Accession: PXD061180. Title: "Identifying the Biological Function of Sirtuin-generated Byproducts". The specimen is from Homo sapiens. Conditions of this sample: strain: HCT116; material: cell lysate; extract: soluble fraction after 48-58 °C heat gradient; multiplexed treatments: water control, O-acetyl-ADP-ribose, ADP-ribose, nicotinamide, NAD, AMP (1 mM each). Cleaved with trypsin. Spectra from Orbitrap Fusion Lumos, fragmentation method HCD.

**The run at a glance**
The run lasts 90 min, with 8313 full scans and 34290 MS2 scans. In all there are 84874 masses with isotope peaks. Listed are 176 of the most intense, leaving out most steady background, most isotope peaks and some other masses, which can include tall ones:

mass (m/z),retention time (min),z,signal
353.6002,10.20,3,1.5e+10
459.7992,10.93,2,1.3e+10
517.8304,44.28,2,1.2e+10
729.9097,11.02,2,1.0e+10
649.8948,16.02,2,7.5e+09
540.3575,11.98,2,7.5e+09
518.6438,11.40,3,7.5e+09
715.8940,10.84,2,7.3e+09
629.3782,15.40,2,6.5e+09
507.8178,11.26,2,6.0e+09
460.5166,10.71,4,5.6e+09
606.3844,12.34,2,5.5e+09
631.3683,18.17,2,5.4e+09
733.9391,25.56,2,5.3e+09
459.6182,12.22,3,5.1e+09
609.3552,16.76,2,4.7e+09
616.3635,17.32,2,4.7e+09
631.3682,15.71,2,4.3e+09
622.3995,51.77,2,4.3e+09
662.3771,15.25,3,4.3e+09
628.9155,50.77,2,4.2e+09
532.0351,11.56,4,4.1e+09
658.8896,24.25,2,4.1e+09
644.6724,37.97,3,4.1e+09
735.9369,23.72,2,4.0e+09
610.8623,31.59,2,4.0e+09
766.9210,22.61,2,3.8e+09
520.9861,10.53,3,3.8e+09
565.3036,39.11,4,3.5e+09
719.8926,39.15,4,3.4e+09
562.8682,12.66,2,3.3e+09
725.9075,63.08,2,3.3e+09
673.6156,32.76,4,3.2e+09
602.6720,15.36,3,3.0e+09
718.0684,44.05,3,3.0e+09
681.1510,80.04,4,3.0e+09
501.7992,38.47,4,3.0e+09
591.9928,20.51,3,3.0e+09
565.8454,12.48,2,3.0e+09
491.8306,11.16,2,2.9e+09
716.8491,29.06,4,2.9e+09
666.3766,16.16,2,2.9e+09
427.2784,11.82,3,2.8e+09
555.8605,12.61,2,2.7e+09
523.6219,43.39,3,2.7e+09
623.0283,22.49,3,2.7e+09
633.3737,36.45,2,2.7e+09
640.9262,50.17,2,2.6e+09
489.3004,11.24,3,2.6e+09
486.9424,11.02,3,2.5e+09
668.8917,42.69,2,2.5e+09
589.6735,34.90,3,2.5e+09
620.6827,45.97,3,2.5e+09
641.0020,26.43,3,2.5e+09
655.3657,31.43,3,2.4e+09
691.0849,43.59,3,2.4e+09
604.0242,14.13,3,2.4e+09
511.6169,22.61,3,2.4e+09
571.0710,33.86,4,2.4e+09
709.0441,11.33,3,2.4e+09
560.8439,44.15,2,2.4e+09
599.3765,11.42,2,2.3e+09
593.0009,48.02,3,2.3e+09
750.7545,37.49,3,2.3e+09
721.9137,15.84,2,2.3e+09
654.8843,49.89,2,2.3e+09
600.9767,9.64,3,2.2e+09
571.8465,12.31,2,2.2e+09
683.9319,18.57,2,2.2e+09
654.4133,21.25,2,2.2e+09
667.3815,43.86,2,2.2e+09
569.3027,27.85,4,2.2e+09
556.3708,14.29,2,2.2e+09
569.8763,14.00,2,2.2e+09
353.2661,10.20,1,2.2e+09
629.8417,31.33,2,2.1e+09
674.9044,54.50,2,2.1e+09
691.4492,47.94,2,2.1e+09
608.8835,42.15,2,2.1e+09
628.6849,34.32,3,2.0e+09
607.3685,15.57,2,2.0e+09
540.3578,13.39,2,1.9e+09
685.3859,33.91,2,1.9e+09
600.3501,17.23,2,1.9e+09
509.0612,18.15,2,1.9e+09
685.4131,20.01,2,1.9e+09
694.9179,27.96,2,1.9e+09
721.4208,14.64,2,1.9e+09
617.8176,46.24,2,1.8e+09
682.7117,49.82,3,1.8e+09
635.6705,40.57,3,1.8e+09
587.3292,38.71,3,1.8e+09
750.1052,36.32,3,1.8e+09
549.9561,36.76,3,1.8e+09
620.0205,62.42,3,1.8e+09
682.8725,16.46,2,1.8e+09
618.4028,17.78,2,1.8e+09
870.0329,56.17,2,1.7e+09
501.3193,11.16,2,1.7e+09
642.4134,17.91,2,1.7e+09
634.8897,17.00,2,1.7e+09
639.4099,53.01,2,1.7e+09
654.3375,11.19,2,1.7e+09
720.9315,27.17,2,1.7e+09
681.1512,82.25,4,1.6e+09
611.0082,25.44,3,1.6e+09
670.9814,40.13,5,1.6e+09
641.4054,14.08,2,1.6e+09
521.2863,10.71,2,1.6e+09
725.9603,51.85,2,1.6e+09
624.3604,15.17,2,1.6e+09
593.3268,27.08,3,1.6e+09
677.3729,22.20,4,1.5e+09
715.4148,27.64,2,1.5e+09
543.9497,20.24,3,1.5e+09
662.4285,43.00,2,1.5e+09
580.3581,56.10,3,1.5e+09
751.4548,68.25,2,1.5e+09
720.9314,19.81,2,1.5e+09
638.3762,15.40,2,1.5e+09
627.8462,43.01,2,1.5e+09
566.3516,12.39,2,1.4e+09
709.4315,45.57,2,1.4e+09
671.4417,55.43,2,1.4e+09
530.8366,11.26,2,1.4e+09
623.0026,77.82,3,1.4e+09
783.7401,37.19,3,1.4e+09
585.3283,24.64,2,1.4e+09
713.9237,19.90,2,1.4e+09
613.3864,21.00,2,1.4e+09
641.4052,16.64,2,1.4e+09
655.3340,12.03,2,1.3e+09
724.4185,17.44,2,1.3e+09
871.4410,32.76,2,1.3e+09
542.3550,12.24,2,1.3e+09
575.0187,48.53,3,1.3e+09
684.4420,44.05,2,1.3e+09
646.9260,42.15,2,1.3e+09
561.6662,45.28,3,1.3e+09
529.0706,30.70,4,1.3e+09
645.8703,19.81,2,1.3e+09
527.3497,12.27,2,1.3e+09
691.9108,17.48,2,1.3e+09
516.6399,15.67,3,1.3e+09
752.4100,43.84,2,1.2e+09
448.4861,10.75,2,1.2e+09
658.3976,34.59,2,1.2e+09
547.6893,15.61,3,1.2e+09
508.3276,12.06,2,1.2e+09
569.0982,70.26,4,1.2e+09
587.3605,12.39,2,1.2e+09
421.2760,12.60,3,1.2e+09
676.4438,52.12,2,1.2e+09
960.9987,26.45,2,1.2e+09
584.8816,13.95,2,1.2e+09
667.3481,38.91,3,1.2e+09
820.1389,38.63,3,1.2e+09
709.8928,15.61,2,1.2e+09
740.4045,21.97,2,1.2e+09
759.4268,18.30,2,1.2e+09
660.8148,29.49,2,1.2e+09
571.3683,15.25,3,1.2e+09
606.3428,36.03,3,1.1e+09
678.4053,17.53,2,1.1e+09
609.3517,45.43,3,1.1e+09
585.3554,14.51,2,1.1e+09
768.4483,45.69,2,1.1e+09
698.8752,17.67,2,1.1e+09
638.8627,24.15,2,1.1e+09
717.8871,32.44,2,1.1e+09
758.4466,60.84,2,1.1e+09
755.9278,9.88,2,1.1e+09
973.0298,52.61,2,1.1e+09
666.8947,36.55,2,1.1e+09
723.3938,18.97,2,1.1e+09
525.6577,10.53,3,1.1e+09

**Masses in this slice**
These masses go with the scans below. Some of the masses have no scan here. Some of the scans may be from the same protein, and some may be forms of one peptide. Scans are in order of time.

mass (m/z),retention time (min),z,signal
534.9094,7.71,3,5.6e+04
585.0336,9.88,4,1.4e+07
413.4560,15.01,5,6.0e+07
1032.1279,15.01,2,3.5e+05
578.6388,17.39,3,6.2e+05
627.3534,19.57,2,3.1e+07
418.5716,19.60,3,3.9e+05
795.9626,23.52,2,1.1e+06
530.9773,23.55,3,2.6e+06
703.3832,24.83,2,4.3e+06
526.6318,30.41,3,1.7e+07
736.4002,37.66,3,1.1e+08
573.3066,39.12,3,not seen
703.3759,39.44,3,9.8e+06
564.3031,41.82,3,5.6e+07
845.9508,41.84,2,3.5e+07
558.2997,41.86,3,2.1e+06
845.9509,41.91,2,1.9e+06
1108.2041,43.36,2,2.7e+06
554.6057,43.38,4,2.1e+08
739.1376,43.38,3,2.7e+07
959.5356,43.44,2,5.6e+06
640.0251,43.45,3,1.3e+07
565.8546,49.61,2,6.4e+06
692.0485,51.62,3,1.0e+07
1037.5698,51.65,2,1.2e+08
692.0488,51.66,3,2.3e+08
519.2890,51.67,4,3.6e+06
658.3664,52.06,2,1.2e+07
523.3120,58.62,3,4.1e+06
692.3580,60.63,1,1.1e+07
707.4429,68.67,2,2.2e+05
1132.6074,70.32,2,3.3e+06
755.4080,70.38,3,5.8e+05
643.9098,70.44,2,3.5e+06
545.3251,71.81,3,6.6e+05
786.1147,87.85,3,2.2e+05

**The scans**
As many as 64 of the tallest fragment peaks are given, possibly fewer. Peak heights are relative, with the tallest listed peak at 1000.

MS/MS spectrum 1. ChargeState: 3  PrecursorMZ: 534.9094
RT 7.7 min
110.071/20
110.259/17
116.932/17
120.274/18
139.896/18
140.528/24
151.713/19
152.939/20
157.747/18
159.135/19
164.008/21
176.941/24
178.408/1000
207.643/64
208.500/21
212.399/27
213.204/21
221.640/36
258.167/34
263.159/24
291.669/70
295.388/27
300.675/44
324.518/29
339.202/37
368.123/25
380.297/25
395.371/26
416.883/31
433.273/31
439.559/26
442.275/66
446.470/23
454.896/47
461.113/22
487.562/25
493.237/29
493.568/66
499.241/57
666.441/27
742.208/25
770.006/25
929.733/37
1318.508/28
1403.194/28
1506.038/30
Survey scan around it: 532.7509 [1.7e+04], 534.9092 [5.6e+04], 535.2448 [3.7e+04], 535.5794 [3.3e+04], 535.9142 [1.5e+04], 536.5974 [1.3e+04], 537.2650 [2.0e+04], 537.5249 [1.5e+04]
Rank 1: not identified

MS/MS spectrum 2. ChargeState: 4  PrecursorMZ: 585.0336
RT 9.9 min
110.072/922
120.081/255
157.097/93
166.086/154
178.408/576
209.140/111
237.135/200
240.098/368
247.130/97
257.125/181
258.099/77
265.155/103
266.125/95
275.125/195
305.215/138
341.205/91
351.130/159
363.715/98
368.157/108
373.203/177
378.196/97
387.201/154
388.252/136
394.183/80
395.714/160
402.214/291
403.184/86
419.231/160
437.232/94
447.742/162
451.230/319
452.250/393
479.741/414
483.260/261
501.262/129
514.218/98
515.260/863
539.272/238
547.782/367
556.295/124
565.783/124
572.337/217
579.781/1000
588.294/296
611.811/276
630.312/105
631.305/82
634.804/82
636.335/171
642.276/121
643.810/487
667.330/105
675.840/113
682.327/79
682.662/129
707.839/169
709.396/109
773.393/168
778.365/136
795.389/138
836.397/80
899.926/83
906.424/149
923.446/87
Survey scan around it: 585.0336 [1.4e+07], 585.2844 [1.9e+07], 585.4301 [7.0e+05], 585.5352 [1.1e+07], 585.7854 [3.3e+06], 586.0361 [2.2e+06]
Rank 1: [TMTpro]-M[Oxidation]PSHQGAEQQQQQHHVF
ID confidence: secure
From: Protein transport protein Sec31A (SEC31A, O94979)
Assigned peaks: 166.086 = y1 +F, 265.155 = y2 +V, 402.214 = y3 +H, 539.272 = y4 +H, 667.330 = y5 +Q, 795.389 = y6 +Q, 923.446 = y7 +Q, 452.250 = b1 +[TMTpro]-M[Oxidation], 636.335 = b3 +PS, 773.393 = b4 +H, 387.201 = b4(2+), 451.230 = b5(2+) +Q, 479.741 = b6(2+) +G, 515.260 = b7(2+) +A, 579.781 = b8(2+) +E, 643.810 = b9(2+) +Q, 707.839 = b10(2+) +Q, 899.926 = b13(2+) +QQQ, 778.365 = y6-NH3, 906.424 = y7-NH3, 572.337 = b3-CH4SO, 709.396 = b4-CH4SO, 378.196 = b4-H2O(2+), 634.804 = b9-H2O(2+), 209.140 = int. HV-CO, 237.135 = int. HV, 247.130 = int. HH-CO, 257.125 = int. QQ, 266.125 = int. HQ, 275.125 = int. HH, 394.183 = int. QQH, 403.184 = int. QHH, 110.072 = immonium H, 120.081 = immonium F, 305.215 = intact tag

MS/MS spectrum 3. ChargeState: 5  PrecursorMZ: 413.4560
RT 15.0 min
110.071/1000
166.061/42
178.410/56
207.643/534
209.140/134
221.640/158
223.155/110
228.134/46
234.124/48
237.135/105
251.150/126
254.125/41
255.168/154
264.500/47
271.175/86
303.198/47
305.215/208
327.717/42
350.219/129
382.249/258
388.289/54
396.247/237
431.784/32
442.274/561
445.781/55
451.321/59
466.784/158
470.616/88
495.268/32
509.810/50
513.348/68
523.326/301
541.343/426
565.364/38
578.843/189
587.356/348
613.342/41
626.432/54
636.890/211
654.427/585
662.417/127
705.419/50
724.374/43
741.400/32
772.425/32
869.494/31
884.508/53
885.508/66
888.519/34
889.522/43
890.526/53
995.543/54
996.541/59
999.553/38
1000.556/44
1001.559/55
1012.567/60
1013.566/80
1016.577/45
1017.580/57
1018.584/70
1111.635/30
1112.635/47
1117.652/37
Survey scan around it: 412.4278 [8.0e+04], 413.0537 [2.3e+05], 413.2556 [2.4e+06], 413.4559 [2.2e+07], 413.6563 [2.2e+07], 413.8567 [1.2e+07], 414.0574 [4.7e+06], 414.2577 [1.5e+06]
Rank 1: [TMTpro]-HVLHVQLNRPNK[TMTpro]
ID confidence: secure
From: Delta(3,5)-Delta(2,4)-dienoyl-CoA isomerase, mitochondrial (ECH1, Q13011)
Assigned peaks: 451.321 = y1 +K[TMTpro], 565.364 = y2 +N, 662.417 = y3 +P, 466.784 = y5(2+) +NR, 523.326 = y6(2+) +L, 587.356 = y7(2+) +Q, 636.890 = y8(2+) +V, 705.419 = y9(2+) +H, 470.616 = y9(3+), 442.274 = b1 +[TMTpro]-H, 221.640 = b1(2+), 541.343 = b2 +V, 271.175 = b2(2+), 654.427 = b3 +L, 327.717 = b3(2+), 396.247 = b4(2+) +H, 264.500 = b4(3+), 445.781 = b5(2+) +V, 509.810 = b6(2+) +Q, 578.843 = y7-NH3(2+), 513.348 = a2, 626.432 = a3, 209.140 = int. HV-CO, 223.155 = int. LH-CO, 228.134 = int. VQ, 237.135 = int. HV, 251.150 = int. LH, 350.219 = int. VLH, 110.071 = immonium H, 305.215 = intact tag

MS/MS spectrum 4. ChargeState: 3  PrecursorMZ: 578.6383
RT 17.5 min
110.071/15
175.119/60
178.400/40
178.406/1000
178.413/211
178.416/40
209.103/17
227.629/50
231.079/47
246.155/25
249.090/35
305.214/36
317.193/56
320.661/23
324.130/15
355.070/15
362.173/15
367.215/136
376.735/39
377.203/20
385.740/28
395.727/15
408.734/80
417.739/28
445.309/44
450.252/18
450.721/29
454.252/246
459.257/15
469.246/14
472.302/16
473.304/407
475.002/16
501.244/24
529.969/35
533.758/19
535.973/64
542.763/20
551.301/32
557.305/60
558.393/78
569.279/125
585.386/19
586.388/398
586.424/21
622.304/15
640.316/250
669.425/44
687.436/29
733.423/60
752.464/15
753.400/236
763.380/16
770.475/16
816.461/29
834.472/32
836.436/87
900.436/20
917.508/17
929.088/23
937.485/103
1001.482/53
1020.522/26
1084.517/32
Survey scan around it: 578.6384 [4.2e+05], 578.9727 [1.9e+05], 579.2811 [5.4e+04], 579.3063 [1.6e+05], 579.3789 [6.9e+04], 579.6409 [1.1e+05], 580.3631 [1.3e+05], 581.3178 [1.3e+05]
Rank 1: [TMTpro]-PAIM[Oxidation]TM[Oxidation]LADHAAR
ID confidence: secure
From: Exportin-1 (XPO1, O14980)
Assigned peaks: 175.119 = y1 +R, 246.155 = y2 +A, 317.193 = y3 +A, 454.252 = y4 +H, 227.629 = y4(2+), 569.279 = y5 +D, 640.316 = y6 +A, 320.661 = y6(2+), 753.400 = y7 +L, 377.203 = y7(2+), 900.436 = y8 +M[Oxidation], 450.721 = y8(2+), 1001.482 = y9 +T, 501.244 = y9(2+), 473.304 = b2 +[TMTpro]-PA, 586.388 = b3 +I, 733.423 = b4 +M[Oxidation], 834.472 = b5 +T, 622.304 = y6-H2O, 836.436 = y8-CH4SO, 937.485 = y9-CH4SO, 469.246 = y9-CH4SO(2+), 1084.517 = y10-CH4SO, 669.425 = b4-CH4SO, 770.475 = b5-CH4SO, 816.461 = b5-H2O, 917.508 = b6-CH4SO, 445.309 = a2, 558.393 = a3, 557.305 = precursor-CH4SO(3+), 209.103 = int. HA, 231.079 = int. M[Oxidation]T-H2O, 249.090 = int. M[Oxidation]T, 324.130 = int. ADH, 362.173 = int. IM[Oxidation]T, 110.071 = immonium H, 305.214 = intact tag

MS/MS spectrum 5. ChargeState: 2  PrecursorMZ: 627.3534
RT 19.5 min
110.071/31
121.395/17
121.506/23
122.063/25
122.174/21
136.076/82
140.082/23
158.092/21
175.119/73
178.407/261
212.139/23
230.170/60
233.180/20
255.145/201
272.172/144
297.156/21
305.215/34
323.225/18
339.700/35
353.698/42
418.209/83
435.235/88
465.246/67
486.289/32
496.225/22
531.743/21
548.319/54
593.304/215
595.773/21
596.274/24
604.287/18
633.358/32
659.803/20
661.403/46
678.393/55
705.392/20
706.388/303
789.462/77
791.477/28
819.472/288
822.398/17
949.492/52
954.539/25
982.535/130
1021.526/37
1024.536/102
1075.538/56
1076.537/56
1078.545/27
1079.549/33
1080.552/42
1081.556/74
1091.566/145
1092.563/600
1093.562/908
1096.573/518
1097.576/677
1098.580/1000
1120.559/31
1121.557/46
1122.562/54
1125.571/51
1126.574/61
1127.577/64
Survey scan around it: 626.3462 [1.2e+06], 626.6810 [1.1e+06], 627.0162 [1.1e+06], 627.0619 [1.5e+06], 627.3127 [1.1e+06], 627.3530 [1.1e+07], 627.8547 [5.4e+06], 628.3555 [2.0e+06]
Rank 1: [TMTpro]-C[Carbamidomethyl]QIIYPR
ID confidence: secure
From: Pachytene checkpoint protein 2 homolog (TRIP13, Q15645)
Assigned peaks: 175.119 = y1 +R, 272.172 = y2 +P, 435.235 = y3 +Y, 548.319 = y4 +I, 661.403 = y5 +I, 789.462 = y6 +Q, 465.246 = b1 +[TMTpro]-C[Carbamidomethyl], 593.304 = b2 +Q, 706.388 = b3 +I, 819.472 = b4 +I, 982.535 = b5 +Y, 158.092 = y1-NH3, 255.145 = y2-NH3, 418.209 = y3-NH3, 678.393 = a3, 791.477 = a4, 954.539 = a5, 136.076 = immonium Y, 305.215 = intact tag

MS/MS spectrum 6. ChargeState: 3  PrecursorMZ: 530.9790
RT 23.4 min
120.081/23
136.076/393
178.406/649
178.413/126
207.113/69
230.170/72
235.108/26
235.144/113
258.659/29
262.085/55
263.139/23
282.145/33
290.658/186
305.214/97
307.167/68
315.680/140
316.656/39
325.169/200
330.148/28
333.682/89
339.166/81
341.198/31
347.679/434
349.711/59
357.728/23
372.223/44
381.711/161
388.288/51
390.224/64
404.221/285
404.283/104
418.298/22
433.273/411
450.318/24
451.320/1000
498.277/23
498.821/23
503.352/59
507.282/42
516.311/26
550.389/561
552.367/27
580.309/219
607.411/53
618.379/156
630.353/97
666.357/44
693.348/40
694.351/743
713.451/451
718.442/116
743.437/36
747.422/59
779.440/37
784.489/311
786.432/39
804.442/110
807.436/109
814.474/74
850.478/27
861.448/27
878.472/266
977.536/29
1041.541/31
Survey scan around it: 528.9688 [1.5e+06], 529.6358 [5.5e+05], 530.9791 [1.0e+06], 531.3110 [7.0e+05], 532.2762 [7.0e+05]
Rank 1: [TMTpro]-QM[Oxidation]NLAYVK[TMTpro]
ID confidence: secure
From: Glycerol-3-phosphate dehydrogenase, mitochondrial (GPD2, P43304)
Assigned peaks: 451.320 = y1 +K[TMTpro], 550.389 = y2 +V, 713.451 = y3 +Y, 784.489 = y4 +A, 433.273 = b1 +[TMTpro]-Q, 580.309 = b2 +M[Oxidation], 694.351 = b3 +N, 807.436 = b4 +L, 878.472 = b5 +A, 1041.541 = b6 +Y, 516.311 = b2-CH4SO, 630.353 = b3-CH4SO, 743.437 = b4-CH4SO, 814.474 = b5-CH4SO, 861.448 = b5-NH3, 977.536 = b6-CH4SO, 666.357 = a3, 779.440 = a4, 850.478 = a5, 207.113 = int. AY-CO, 235.108 = int. AY, 235.144 = int. YV-CO, 262.085 = int. M[Oxidation]N, 263.139 = int. YV, 136.076 = immonium Y, 305.214 = intact tag

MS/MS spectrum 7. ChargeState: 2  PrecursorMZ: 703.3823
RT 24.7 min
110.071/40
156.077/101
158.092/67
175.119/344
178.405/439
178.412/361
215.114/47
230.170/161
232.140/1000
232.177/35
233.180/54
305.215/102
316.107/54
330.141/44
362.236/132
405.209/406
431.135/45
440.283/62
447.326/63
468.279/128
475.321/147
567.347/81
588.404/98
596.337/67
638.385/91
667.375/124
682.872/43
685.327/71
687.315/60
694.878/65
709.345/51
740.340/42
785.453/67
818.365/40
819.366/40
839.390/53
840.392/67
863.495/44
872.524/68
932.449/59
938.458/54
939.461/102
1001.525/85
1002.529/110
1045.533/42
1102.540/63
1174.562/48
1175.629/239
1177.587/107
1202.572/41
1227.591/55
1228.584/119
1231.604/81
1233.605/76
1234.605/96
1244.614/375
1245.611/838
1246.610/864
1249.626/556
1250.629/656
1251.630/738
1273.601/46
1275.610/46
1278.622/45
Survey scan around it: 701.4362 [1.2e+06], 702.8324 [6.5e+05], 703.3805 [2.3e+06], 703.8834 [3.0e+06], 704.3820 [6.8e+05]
Rank 1: [TMTpro]-GLLDPATSDGR
ID confidence: secure
From: Glycerol-3-phosphate dehydrogenase, mitochondrial (GPD2, P43304)
Assigned peaks: 175.119 = y1 +R, 232.140 = y2 +G, 818.365 = y8, 362.236 = b1 +[TMTpro]-G, 475.321 = b2 +L, 588.404 = b3 +L, 158.092 = y1-NH3, 215.114 = y2-NH3, 330.141 = y3-NH3, 685.327 = y7-H2O, 447.326 = a2, 694.878 = precursor-NH3(2+), 305.215 = intact tag, 819.366 = y8 iso1

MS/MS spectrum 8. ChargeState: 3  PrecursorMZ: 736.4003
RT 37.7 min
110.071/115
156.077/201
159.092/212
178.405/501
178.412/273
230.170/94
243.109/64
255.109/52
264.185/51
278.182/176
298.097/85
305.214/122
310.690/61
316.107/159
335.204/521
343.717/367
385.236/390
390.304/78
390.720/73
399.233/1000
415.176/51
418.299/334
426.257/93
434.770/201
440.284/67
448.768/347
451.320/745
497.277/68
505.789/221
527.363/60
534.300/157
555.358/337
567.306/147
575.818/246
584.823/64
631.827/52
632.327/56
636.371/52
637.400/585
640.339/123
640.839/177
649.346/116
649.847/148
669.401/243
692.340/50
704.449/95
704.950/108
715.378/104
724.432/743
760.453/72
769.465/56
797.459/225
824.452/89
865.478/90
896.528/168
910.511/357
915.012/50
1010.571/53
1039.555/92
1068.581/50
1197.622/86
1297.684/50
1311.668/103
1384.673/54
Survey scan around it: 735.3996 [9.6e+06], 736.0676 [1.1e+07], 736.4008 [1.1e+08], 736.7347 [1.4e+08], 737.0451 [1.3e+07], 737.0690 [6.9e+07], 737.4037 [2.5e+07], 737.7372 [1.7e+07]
Rank 1: [TMTpro]-LHNQVNGTEWSWK[TMTpro]
ID confidence: secure
From: Exportin-1 (XPO1, O14980)
Assigned peaks: 451.320 = y1 +K[TMTpro], 637.400 = y2 +W, 724.432 = y3 +S, 910.511 = y4 +W, 1039.555 = y5 +E, 1197.622 = y7 +GT, 1311.668 = y8 +N, 418.299 = b1 +[TMTpro]-L, 555.358 = b2 +H, 278.182 = b2(2+), 669.401 = b3 +N, 335.204 = b3(2+), 797.459 = b4 +Q, 399.233 = b4(2+), 896.528 = b5 +V, 448.768 = b5(2+), 1010.571 = b6 +N, 505.789 = b6(2+), 534.300 = b7(2+) +G, 584.823 = b8(2+) +T, 1297.684 = b9 +E, 649.346 = b9(2+), 310.690 = y2-NH3(2+), 390.720 = b4-NH3(2+), 497.277 = b6-NH3(2+), 575.818 = b8-H2O(2+), 640.339 = b9-H2O(2+), 390.304 = a1, 527.363 = a2, 769.465 = a4, 243.109 = int. NQ, 110.071 = immonium H, 159.092 = immonium W, 305.214 = intact tag, 640.839 = b9-H2O(2+) iso1, 649.847 = b9(2+) iso1

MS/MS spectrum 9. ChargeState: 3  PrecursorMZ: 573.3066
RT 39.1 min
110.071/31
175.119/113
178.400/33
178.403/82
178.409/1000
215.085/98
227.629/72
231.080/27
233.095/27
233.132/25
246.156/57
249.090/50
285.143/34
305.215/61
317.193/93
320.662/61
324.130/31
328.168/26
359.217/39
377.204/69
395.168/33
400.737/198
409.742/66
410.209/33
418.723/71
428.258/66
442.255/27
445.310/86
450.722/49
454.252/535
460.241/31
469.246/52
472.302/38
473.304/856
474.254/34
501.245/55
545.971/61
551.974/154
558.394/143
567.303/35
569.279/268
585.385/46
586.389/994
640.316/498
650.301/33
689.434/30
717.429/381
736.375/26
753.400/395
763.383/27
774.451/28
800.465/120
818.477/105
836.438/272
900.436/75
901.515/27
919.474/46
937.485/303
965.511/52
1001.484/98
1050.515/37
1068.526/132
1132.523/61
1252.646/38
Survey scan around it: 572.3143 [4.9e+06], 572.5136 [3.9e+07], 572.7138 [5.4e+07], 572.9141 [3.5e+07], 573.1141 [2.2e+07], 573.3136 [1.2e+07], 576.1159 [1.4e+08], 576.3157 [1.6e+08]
Against scan 4, the neutral mass is about 16.00 Da lighter. The peaks in common include scan 4's y6, y6(2+), y7, y7(2+), y8, y8(2+), y9 and y9(2+). Shifted by that mass: that scan's b4 to 717.429, b5 to 818.477.
Rank 1: [TMTpro]-PAIMTM[Oxidation]LADHAAR
ID confidence: secure
From: Exportin-1 (XPO1, O14980)
Assigned peaks: 175.119 = y1 +R, 246.156 = y2 +A, 317.193 = y3 +A, 454.252 = y4 +H, 227.629 = y4(2+), 569.279 = y5 +D, 285.143 = y5(2+), 640.316 = y6 +A, 320.662 = y6(2+), 753.400 = y7 +L, 377.204 = y7(2+), 900.436 = y8 +M[Oxidation], 450.722 = y8(2+), 1001.484 = y9 +T, 501.245 = y9(2+), 1132.523 = y10 +M, 473.304 = b2 +[TMTpro]-PA, 586.389 = b3 +I, 717.429 = b4 +M, 818.477 = b5 +T, 965.511 = b6 +M[Oxidation], 736.375 = y7-NH3, 836.438 = y8-CH4SO, 418.723 = y8-CH4SO(2+), 937.485 = y9-CH4SO, 469.246 = y9-CH4SO(2+), 1068.526 = y10-CH4SO, 1252.646 = y12-CH4SO, 800.465 = b5-H2O, 901.515 = b6-CH4SO, 445.310 = a2, 558.394 = a3, 689.434 = a4, 551.974 = precursor-CH4SO(3+), 567.303 = precursor-H2O(3+), 215.085 = int. MT-H2O, 231.080 = int. TM[Oxidation]-H2O, 233.095 = int. MT, 249.090 = int. TM[Oxidation], 324.130 = int. ADH, 395.168 = int. ADHA, 110.071 = immonium H, 305.215 = intact tag

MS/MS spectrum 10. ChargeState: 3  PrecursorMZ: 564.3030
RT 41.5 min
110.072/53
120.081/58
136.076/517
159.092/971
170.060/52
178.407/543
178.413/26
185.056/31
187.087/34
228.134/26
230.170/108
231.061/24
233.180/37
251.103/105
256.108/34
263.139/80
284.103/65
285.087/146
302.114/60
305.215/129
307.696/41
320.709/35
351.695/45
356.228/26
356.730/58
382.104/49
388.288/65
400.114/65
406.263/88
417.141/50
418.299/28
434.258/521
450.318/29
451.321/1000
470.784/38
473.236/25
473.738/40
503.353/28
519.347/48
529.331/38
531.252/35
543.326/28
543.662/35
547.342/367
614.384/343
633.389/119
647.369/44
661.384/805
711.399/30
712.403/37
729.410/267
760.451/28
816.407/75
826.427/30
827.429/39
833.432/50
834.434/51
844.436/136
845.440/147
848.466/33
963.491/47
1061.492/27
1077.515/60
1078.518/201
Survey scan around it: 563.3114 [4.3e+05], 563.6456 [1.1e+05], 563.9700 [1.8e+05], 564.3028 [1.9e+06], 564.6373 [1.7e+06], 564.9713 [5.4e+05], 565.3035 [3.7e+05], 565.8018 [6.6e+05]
Rank 1: [TMTpro]-ELNWDDYK[TMTpro]
ID confidence: secure
From: Glycerol-3-phosphate dehydrogenase, mitochondrial (GPD2, P43304)
Assigned peaks: 451.321 = y1 +K[TMTpro], 614.384 = y2 +Y, 307.696 = y2(2+), 729.410 = y3 +D, 844.436 = y4 +D, 434.258 = b1 +[TMTpro]-E, 547.342 = b2 +L, 661.384 = b3 +N, 1077.515 = b6 +WDD, 711.399 = y3-H2O, 826.427 = y4-H2O, 529.331 = b2-H2O, 406.263 = a1, 519.347 = a2, 633.389 = a3, 228.134 = int. LN, 231.061 = int. DD, 302.114 = int. WD, 417.141 = int. WDD, 136.076 = immonium Y, 159.092 = immonium W, 305.215 = intact tag, 845.440 = y4 iso1

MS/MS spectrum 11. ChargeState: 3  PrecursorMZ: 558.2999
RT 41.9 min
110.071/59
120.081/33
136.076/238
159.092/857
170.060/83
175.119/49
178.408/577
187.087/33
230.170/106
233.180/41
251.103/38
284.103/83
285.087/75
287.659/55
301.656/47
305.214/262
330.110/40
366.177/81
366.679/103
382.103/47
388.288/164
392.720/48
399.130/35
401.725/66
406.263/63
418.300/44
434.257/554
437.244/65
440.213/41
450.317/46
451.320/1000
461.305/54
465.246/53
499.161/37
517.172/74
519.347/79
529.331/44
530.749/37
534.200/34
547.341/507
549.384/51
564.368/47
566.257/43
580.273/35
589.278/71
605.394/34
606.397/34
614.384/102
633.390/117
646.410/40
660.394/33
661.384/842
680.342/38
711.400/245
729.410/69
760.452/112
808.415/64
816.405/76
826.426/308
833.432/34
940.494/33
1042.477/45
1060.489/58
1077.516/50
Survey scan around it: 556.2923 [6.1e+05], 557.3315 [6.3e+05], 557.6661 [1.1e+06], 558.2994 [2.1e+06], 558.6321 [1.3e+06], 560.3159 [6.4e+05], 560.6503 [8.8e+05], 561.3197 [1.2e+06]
Rank 1: [TMTpro]-ELNWD[Dehydrated]DYK[TMTpro]
ID confidence: uncertain
Also possible: [TMTpro]-ELNWDD[Dehydrated]YK[TMTpro], uncertain
Positional isomers that this scan does not fully resolve.
From: Glycerol-3-phosphate dehydrogenase, mitochondrial (GPD2, P43304)
Assigned peaks (top candidate): 451.320 = y1 +K[TMTpro], 614.384 = y2 +Y, 729.410 = y3 +D, 826.426 = y4 +D[Dehydrated], 434.257 = b1 +[TMTpro]-E, 547.341 = b2 +L, 661.384 = b3 +N, 711.400 = y3-H2O, 808.415 = y4-H2O, 529.331 = b2-H2O, 1042.477 = b6-NH3, 406.263 = a1, 519.347 = a2, 633.390 = a3, 284.103 = int. WD[Dehydrated], 399.130 = int. WD[Dehydrated]D, 136.076 = immonium Y, 159.092 = immonium W, 305.214 = intact tag

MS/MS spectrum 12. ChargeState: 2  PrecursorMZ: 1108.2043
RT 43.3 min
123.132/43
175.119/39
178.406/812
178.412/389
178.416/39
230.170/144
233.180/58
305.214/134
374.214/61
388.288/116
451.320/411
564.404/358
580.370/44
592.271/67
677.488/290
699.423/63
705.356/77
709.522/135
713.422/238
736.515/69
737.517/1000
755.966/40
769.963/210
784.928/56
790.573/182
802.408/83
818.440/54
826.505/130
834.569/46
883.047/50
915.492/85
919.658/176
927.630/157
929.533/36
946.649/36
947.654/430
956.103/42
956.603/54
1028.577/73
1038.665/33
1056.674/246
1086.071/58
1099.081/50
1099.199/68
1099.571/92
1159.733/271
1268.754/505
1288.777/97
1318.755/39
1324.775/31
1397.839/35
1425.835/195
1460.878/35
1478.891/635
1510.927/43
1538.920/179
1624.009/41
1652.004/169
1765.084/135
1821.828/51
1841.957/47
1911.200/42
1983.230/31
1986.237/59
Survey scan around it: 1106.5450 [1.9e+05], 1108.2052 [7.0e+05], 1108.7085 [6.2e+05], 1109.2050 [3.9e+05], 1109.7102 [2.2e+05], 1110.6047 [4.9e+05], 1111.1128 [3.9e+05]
Rank 1: [TMTpro]-K[TMTpro]PIPDEHLILK[TMTpro]
ID confidence: secure
From: Protein transport protein Sec31A (SEC31A, O94979)
Assigned peaks: 451.320 = y1 +K[TMTpro], 564.404 = y2 +L, 677.488 = y3 +I, 790.573 = y4 +L, 927.630 = y5 +H, 1056.674 = y6 +E, 1268.754 = y8 +PD, 1478.891 = y10 +PI, 737.517 = b1 +[TMTpro]-K[TMTpro], 834.569 = b2 +P, 947.654 = b3 +I, 1159.733 = b5 +PD, 580.370 = b5(2+), 1288.777 = b6 +E, 1425.835 = b7 +H, 713.422 = b7(2+), 1538.920 = b8 +L, 769.963 = b8(2+), 1652.004 = b9 +I, 826.505 = b9(2+), 1765.084 = b10 +L, 883.047 = b10(2+), 1038.665 = y6-H2O, 1460.878 = y10-H2O, 709.522 = a1, 919.658 = a3, 1397.839 = a7, 1510.927 = a8, 1624.009 = a9, 1099.199 = precursor-H2O(2+), 592.271 = int. PDEHL, 705.356 = int. PDEHLI, 305.214 = intact tag

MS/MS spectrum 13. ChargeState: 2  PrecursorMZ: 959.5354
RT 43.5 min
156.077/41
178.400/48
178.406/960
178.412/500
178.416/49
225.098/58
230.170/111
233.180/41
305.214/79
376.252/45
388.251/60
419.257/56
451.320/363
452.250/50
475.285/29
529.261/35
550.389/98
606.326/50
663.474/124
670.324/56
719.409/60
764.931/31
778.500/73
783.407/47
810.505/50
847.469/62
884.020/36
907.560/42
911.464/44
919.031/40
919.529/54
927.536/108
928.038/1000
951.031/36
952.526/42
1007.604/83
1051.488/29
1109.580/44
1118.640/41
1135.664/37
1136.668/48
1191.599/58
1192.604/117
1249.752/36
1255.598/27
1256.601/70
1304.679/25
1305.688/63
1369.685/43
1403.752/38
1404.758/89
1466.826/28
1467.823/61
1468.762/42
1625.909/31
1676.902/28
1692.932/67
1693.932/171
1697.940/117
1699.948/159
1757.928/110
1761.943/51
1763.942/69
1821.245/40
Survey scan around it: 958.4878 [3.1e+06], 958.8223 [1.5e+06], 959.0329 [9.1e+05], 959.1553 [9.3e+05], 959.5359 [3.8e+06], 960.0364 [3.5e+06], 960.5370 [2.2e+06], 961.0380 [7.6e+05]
Rank 1: [TMTpro]-M[Oxidation]SMLQTQDLVK[TMTpro]
ID confidence: secure
From: Delta(3,5)-Delta(2,4)-dienoyl-CoA isomerase, mitochondrial (ECH1, Q13011)
Assigned peaks: 451.320 = y1 +K[TMTpro], 550.389 = y2 +V, 663.474 = y3 +L, 778.500 = y4 +D, 1007.604 = y6 +TQ, 1135.664 = y7 +Q, 1466.826 = y10 +SML, 452.250 = b1 +[TMTpro]-M[Oxidation], 670.324 = b3 +SM, 783.407 = b4 +L, 911.464 = b5 +Q, 1255.598 = b8 +TQD, 1118.640 = y7-NH3, 475.285 = b2-CH4SO, 606.326 = b3-CH4SO, 719.409 = b4-CH4SO, 847.469 = b5-CH4SO, 1191.599 = b8-CH4SO, 1304.679 = b9-CH4SO, 1403.752 = b10-CH4SO, 927.536 = precursor-CH4SO(2+), 951.031 = precursor-NH3(2+), 305.214 = intact tag, 1136.668 = y7 iso1

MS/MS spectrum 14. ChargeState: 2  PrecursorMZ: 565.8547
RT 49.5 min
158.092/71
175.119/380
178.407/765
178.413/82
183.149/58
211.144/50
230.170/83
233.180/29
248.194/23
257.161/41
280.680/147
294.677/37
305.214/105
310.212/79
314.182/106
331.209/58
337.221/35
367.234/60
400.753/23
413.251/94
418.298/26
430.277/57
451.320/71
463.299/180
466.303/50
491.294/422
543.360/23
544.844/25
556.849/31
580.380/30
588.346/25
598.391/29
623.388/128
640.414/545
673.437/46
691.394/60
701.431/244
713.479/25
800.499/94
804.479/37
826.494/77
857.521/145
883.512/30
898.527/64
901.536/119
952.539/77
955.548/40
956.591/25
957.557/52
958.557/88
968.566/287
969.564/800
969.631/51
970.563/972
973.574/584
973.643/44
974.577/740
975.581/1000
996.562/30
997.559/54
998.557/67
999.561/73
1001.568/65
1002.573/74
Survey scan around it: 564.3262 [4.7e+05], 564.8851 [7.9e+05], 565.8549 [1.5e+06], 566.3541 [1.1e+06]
Rank 1: [TMTpro]-WPIVGVR
ID confidence: secure
From: Glycerol-3-phosphate dehydrogenase, mitochondrial (GPD2, P43304)
Assigned peaks: 175.119 = y1 +R, 331.209 = y3 +GV, 430.277 = y4 +V, 543.360 = y5 +I, 640.414 = y6 +P, 491.294 = b1 +[TMTpro]-W, 588.346 = b2 +P, 701.431 = b3 +I, 800.499 = b4 +V, 857.521 = b5 +G, 956.591 = b6 +V, 158.092 = y1-NH3, 257.161 = y2-NH3, 314.182 = y3-NH3, 413.251 = y4-NH3, 623.388 = y6-NH3, 463.299 = a1, 673.437 = a3, 556.849 = precursor-H2O(2+), 310.212 = int. PIV, 367.234 = int. PIVG, 466.303 = int. PIVGV, 305.214 = intact tag

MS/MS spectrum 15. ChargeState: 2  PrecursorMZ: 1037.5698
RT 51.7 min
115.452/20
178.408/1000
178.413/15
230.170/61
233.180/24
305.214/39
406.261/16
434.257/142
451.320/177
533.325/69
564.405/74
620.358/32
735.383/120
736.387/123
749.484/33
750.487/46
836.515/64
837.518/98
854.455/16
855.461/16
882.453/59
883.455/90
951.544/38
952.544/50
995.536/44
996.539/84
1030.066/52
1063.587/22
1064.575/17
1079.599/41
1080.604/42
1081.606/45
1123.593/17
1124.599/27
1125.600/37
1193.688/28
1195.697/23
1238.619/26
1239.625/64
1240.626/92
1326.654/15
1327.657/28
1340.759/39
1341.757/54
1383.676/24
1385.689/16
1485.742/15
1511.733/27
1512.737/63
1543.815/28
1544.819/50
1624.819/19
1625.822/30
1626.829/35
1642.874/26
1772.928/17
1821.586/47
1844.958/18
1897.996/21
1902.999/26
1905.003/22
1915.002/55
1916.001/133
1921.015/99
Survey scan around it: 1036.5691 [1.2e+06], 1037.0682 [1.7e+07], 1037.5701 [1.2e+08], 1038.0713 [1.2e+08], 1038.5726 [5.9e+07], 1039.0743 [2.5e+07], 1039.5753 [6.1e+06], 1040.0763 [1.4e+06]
Rank 1: [TMTpro]-EVSDFIQDSGQIK[TMTpro]
ID confidence: secure
From: Sperm-associated antigen 7 (SPAG7, O75391)
Assigned peaks: 451.320 = y1 +K[TMTpro], 564.405 = y2 +I, 749.484 = y4 +GQ, 836.515 = y5 +S, 951.544 = y6 +D, 1079.599 = y7 +Q, 434.257 = b1 +[TMTpro]-E, 533.325 = b2 +V, 620.358 = b3 +S, 735.383 = b4 +D, 882.453 = b5 +F, 995.536 = b6 +I, 1123.593 = b7 +Q, 1238.619 = b8 +D, 406.261 = a1, 854.455 = a5, 305.214 = intact tag, 855.461 = a5 iso1, 1080.604 = y7 iso1, 1081.606 = y7 iso2

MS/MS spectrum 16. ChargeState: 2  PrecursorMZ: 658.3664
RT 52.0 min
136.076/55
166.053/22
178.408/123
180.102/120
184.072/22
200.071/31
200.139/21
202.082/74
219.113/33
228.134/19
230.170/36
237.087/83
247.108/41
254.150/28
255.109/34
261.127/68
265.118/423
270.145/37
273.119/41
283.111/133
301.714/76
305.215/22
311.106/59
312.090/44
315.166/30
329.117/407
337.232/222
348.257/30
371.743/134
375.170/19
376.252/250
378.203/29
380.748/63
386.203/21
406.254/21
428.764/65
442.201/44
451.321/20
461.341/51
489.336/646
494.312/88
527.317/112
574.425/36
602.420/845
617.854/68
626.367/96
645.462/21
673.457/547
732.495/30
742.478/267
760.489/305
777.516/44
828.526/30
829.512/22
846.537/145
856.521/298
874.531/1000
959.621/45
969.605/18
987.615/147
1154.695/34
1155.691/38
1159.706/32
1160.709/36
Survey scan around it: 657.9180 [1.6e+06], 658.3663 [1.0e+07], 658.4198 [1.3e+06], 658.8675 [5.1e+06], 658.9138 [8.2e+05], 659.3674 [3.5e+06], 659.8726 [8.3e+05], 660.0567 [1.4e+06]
Rank 1: [TMTpro]-AIIASNIM[Oxidation]Y
ID confidence: secure
From: Exportin-1 (XPO1, O14980)
Assigned peaks: 329.117 = y2 +M[Oxidation]Y, 442.201 = y3 +I, 376.252 = b1 +[TMTpro]-A, 489.336 = b2 +I, 602.420 = b3 +I, 673.457 = b4 +A, 760.489 = b5 +S, 874.531 = b6 +N, 987.615 = b7 +I, 265.118 = y2-CH4SO, 311.106 = y2-H2O, 378.203 = y3-CH4SO, 742.478 = b5-H2O, 856.521 = b6-H2O, 969.605 = b7-H2O, 348.257 = a1, 461.341 = a2, 574.425 = a3, 645.462 = a4, 732.495 = a5, 846.537 = a6, 959.621 = a7, 626.367 = precursor-CH4SO(2+), 184.072 = int. SN-H2O, 200.139 = int. NI-CO, 202.082 = int. SN, 228.134 = int. NI, 255.109 = int. ASN-H2O, 261.127 = int. IM[Oxidation], 273.119 = int. ASN, 315.166 = int. SNI, 375.170 = int. NIM[Oxidation], 386.203 = int. IASN, 136.076 = immonium Y, 305.215 = intact tag

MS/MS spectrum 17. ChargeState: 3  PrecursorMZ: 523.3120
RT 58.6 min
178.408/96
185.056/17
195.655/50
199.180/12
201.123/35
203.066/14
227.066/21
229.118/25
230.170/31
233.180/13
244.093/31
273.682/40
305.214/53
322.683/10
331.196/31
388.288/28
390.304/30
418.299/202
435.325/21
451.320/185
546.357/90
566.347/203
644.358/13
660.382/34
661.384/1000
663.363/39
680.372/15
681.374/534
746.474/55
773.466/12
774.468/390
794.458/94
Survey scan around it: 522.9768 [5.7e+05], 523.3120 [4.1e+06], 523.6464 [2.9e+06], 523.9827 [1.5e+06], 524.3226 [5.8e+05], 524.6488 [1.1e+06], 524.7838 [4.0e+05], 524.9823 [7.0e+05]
Rank 1: [TMTpro]-IQDLIDDK[TMTpro]
ID confidence: secure
From: Pachytene checkpoint protein 2 homolog (TRIP13, Q15645)
Assigned peaks: 451.320 = y1 +K[TMTpro], 566.347 = y2 +D, 681.374 = y3 +D, 794.458 = y4 +I, 418.299 = b1 +[TMTpro]-I, 546.357 = b2 +Q, 661.384 = b3 +D, 774.468 = b4 +L, 663.363 = y3-H2O, 644.358 = b3-NH3, 390.304 = a1, 746.474 = a4, 201.123 = int. DL-CO, 229.118 = int. DL, 244.093 = int. QD, 305.214 = intact tag

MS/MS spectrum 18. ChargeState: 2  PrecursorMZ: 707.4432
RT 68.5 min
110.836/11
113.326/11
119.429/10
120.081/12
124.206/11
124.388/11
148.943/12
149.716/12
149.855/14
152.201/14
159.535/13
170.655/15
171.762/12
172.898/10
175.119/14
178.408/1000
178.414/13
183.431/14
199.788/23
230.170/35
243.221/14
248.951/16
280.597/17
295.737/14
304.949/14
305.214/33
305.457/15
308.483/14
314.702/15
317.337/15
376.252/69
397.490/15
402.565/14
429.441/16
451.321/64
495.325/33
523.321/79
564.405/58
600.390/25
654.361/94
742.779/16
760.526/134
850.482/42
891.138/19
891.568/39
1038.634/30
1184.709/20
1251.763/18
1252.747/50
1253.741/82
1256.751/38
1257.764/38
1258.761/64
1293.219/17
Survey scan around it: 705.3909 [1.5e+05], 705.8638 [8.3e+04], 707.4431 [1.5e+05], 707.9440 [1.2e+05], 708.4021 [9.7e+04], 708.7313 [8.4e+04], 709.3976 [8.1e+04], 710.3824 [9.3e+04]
Rank 1: [TMTpro]-AFMPVLK[TMTpro]
ID confidence: probable
From: Protein transport protein Sec31A (SEC31A, O94979)
Assigned peaks: 451.321 = y1 +K[TMTpro], 564.405 = y2 +L, 760.526 = y4 +PV, 891.568 = y5 +M, 1038.634 = y6 +F, 376.252 = b1 +[TMTpro]-A, 523.321 = b2 +F, 654.361 = b3 +M, 850.482 = b5 +PV, 495.325 = a2, 120.081 = immonium F, 305.214 = intact tag

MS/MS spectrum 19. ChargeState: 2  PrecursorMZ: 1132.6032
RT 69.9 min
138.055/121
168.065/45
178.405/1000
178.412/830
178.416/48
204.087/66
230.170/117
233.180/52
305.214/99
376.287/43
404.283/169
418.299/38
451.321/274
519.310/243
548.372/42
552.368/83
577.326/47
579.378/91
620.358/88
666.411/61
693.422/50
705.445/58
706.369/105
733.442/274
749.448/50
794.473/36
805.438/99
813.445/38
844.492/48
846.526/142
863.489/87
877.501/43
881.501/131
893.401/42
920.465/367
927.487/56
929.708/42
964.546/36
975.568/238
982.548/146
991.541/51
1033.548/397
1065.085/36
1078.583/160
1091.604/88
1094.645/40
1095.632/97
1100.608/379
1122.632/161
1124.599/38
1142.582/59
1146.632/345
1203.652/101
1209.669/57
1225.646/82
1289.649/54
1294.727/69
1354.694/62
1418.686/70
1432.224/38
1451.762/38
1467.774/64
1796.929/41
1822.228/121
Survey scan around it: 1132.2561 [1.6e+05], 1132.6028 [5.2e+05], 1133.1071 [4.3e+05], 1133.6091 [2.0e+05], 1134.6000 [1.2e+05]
Rank 1: [TMTpro]-VDTILEFSQNM[Oxidation]NTK[TMTpro]
ID confidence: secure
From: Exportin-1 (XPO1, O14980)
Assigned peaks: 451.321 = y1 +K[TMTpro], 552.368 = y2 +T, 666.411 = y3 +N, 813.445 = y4 +M[Oxidation], 927.487 = y5 +N, 1142.582 = y7 +SQ, 1289.649 = y8 +F, 1418.686 = y9 +E, 404.283 = b1 +[TMTpro]-V, 519.310 = b2 +D, 620.358 = b3 +T, 733.442 = b4 +I, 846.526 = b5 +L, 975.568 = b6 +E, 1122.632 = b7 +F, 1209.669 = b8 +S, 1451.762 = b10 +QN, 749.448 = y4-CH4SO, 863.489 = y5-CH4SO, 1078.583 = y7-CH4SO, 1225.646 = y8-CH4SO, 1354.694 = y9-CH4SO, 1467.774 = y10-CH4SO, 1796.929 = y13-CH4SO, 376.287 = a1, 705.445 = a4, 1094.645 = a7, 1100.608 = precursor-CH4SO(2+), 305.214 = intact tag

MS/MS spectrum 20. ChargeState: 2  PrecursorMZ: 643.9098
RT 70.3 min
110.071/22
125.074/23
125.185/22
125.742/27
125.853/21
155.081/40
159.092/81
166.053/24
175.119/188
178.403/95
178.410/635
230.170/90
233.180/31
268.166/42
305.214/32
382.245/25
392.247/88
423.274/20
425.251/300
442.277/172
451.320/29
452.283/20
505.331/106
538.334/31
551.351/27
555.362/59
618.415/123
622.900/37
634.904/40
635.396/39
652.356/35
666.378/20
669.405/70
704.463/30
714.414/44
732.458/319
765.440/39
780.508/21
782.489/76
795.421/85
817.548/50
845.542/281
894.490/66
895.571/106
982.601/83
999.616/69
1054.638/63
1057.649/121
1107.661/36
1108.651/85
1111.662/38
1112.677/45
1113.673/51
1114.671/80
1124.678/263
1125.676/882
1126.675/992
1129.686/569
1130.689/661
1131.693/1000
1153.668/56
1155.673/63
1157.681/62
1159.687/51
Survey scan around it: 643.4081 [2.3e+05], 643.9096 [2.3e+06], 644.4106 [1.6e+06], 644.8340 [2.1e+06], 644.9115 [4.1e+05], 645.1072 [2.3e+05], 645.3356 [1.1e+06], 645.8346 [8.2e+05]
Rank 1: [TMTpro]-SLLNLPGIR
ID confidence: secure
From: Vesicle transport protein GOT1B (GOLT1B, Q9Y3E0)
Assigned peaks: 175.119 = y1 +R, 442.277 = y4 +PGI, 555.362 = y5 +L, 669.405 = y6 +N, 782.489 = y7 +L, 895.571 = y8 +L, 392.247 = b1 +[TMTpro]-S, 505.331 = b2 +L, 618.415 = b3 +L, 732.458 = b4 +N, 845.542 = b5 +L, 999.616 = b7 +PG, 425.251 = y4-NH3, 538.334 = y5-NH3, 704.463 = a4, 817.548 = a5, 634.904 = precursor-H2O(2+), 635.396 = precursor-NH3(2+), 268.166 = int. LPG, 305.214 = intact tag

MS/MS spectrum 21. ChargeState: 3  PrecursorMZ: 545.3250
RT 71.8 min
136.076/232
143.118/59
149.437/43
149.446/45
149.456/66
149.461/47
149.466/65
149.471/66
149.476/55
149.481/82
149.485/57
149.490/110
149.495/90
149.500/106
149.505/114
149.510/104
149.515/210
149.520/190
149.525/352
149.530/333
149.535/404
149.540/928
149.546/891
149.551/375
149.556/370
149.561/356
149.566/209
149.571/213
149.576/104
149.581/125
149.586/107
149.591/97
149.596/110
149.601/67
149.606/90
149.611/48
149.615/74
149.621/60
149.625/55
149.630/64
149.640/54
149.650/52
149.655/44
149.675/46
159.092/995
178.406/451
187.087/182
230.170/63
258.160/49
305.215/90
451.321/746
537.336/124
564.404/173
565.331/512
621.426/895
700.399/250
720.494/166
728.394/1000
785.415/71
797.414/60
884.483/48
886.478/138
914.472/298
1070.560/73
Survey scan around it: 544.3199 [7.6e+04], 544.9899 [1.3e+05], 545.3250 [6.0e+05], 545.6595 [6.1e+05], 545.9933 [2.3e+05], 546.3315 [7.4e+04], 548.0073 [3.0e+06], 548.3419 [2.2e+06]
Rank 1: [TMTpro]-PYYWVGIK[TMTpro]
ID confidence: secure
From: Glycerol-3-phosphate dehydrogenase, mitochondrial (GPD2, P43304)
Assigned peaks: 451.321 = y1 +K[TMTpro], 564.404 = y2 +I, 621.426 = y3 +G, 720.494 = y4 +V, 565.331 = b2 +[TMTpro]-PY, 728.394 = b3 +Y, 914.472 = b4 +W, 1070.560 = b6 +VG, 537.336 = a2, 700.399 = a3, 886.478 = a4, 136.076 = immonium Y, 159.092 = immonium W, 305.215 = intact tag

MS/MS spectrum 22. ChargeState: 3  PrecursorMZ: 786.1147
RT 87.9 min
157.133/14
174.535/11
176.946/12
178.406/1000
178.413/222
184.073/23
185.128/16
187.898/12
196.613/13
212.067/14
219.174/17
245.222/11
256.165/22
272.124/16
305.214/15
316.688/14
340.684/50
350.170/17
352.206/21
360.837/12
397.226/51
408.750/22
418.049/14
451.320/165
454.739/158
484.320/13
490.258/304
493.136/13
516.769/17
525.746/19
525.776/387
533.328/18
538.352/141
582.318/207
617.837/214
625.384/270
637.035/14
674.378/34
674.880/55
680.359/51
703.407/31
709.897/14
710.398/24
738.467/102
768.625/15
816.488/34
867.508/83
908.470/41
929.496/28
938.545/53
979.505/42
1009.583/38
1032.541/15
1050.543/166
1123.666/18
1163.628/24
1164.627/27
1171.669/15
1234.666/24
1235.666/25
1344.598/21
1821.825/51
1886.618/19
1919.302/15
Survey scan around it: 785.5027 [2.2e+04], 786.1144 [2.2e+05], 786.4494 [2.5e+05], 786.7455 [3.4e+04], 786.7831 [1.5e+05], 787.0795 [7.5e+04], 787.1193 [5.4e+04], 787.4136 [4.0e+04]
Rank 1: [TMTpro]-EVM[Oxidation]LDAALALAAEISSK[TMTpro]
ID confidence: secure
From: Delta(3,5)-Delta(2,4)-dienoyl-CoA isomerase, mitochondrial (ECH1, Q13011)
Assigned peaks: 451.320 = y1 +K[TMTpro], 538.352 = y2 +S, 625.384 = y3 +S, 738.467 = y4 +I, 867.508 = y5 +E, 938.545 = y6 +A, 1009.583 = y7 +A, 533.328 = b2 +[TMTpro]-EV, 680.359 = b3 +M[Oxidation], 908.470 = b5 +LD, 979.505 = b6 +A, 1050.543 = b7 +A, 1163.628 = b8 +L, 1234.666 = b9 +A, 1032.541 = b7-H2O, 256.165 = int. AAL, 272.124 = int. AAE, 305.214 = intact tag, 1164.627 = b8 iso1, 1235.666 = b9 iso1

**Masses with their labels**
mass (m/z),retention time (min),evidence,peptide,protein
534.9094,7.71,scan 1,unknown,-
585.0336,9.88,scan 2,[TMTpro]-M[Oxidation]PSHQGAEQQQQQHHVF,SEC31A
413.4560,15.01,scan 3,[TMTpro]-HVLHVQLNRPNK[TMTpro],ECH1
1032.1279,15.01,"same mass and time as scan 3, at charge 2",[TMTpro]-HVLHVQLNRPNK[TMTpro],ECH1
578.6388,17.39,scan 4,[TMTpro]-PAIM[Oxidation]TM[Oxidation]LADHAAR,XPO1
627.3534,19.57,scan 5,[TMTpro]-C[Carbamidomethyl]QIIYPR,TRIP13
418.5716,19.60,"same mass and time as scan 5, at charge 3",[TMTpro]-C[Carbamidomethyl]QIIYPR,TRIP13
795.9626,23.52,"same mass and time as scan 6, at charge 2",[TMTpro]-QM[Oxidation]NLAYVK[TMTpro],GPD2
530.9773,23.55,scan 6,[TMTpro]-QM[Oxidation]NLAYVK[TMTpro],GPD2
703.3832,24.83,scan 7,[TMTpro]-GLLDPATSDGR,GPD2
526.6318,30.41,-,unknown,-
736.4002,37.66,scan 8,[TMTpro]-LHNQVNGTEWSWK[TMTpro],XPO1
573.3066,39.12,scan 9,[TMTpro]-PAIMTM[Oxidation]LADHAAR,XPO1
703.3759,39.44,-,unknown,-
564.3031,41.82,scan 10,[TMTpro]-ELNWDDYK[TMTpro],GPD2
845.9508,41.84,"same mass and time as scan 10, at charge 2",[TMTpro]-ELNWDDYK[TMTpro],GPD2
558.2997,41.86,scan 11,[TMTpro]-ELNWD[Dehydrated]DYK[TMTpro] (site uncertain),GPD2
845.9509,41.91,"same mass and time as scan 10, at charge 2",[TMTpro]-ELNWDDYK[TMTpro],GPD2
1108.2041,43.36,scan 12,[TMTpro]-K[TMTpro]PIPDEHLILK[TMTpro],SEC31A
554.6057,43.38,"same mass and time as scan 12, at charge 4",[TMTpro]-K[TMTpro]PIPDEHLILK[TMTpro],SEC31A
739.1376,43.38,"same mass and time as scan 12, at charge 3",[TMTpro]-K[TMTpro]PIPDEHLILK[TMTpro],SEC31A
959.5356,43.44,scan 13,[TMTpro]-M[Oxidation]SMLQTQDLVK[TMTpro],ECH1
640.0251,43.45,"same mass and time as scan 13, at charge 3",[TMTpro]-M[Oxidation]SMLQTQDLVK[TMTpro],ECH1
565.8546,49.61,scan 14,[TMTpro]-WPIVGVR,GPD2
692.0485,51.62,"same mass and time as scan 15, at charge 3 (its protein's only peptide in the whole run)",[TMTpro]-EVSDFIQDSGQIK[TMTpro],SPAG7 (rests on one peptide)
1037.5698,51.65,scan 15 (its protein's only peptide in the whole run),[TMTpro]-EVSDFIQDSGQIK[TMTpro],SPAG7 (rests on one peptide)
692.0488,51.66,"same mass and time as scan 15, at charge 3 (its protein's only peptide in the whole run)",[TMTpro]-EVSDFIQDSGQIK[TMTpro],SPAG7 (rests on one peptide)
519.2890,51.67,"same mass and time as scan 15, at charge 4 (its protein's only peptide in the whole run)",[TMTpro]-EVSDFIQDSGQIK[TMTpro],SPAG7 (rests on one peptide)
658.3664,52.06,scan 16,[TMTpro]-AIIASNIM[Oxidation]Y,XPO1
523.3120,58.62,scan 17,[TMTpro]-IQDLIDDK[TMTpro],TRIP13
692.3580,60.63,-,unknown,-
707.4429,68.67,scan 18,[TMTpro]-AFMPVLK[TMTpro],SEC31A
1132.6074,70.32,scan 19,[TMTpro]-VDTILEFSQNM[Oxidation]NTK[TMTpro],XPO1
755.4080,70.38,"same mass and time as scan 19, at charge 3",[TMTpro]-VDTILEFSQNM[Oxidation]NTK[TMTpro],XPO1
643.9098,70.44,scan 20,[TMTpro]-SLLNLPGIR,GOLT1B
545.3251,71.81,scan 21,[TMTpro]-PYYWVGIK[TMTpro],GPD2
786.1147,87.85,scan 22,[TMTpro]-EVM[Oxidation]LDAALALAAEISSK[TMTpro],ECH1

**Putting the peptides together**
- Scans 2, 12 and 18: 3 peptides of Protein transport protein Sec31A (SEC31A, O94979). These scans cover residues 412-428, 1110-1120 and 1203-1209 of its 1220 residues.
- Scans 3, 13 and 22: 3 peptides of Delta(3,5)-Delta(2,4)-dienoyl-CoA isomerase, mitochondrial (ECH1, Q13011). These scans cover residues 66-77, 251-267 and 299-309 of its 328 residues.
- Scans 4, 8, 9, 16 and 19: 4 peptides of Exportin-1 (XPO1, O14980). These scans cover residues 2-14, 63-76, 480-492 and 538-546 of its 1071 residues.
- Scans 5 and 17: 2 peptides of Pachytene checkpoint protein 2 homolog (TRIP13, Q15645). These scans cover residues 236-243 and 341-347 of its 432 residues.
- Scans 6, 7, 10, 11, 14 and 21: 5 peptides of Glycerol-3-phosphate dehydrogenase, mitochondrial (GPD2, P43304). These scans cover residues 34-41, 171-178, 329-339, 519-525 and 580-587 of its 727 residues.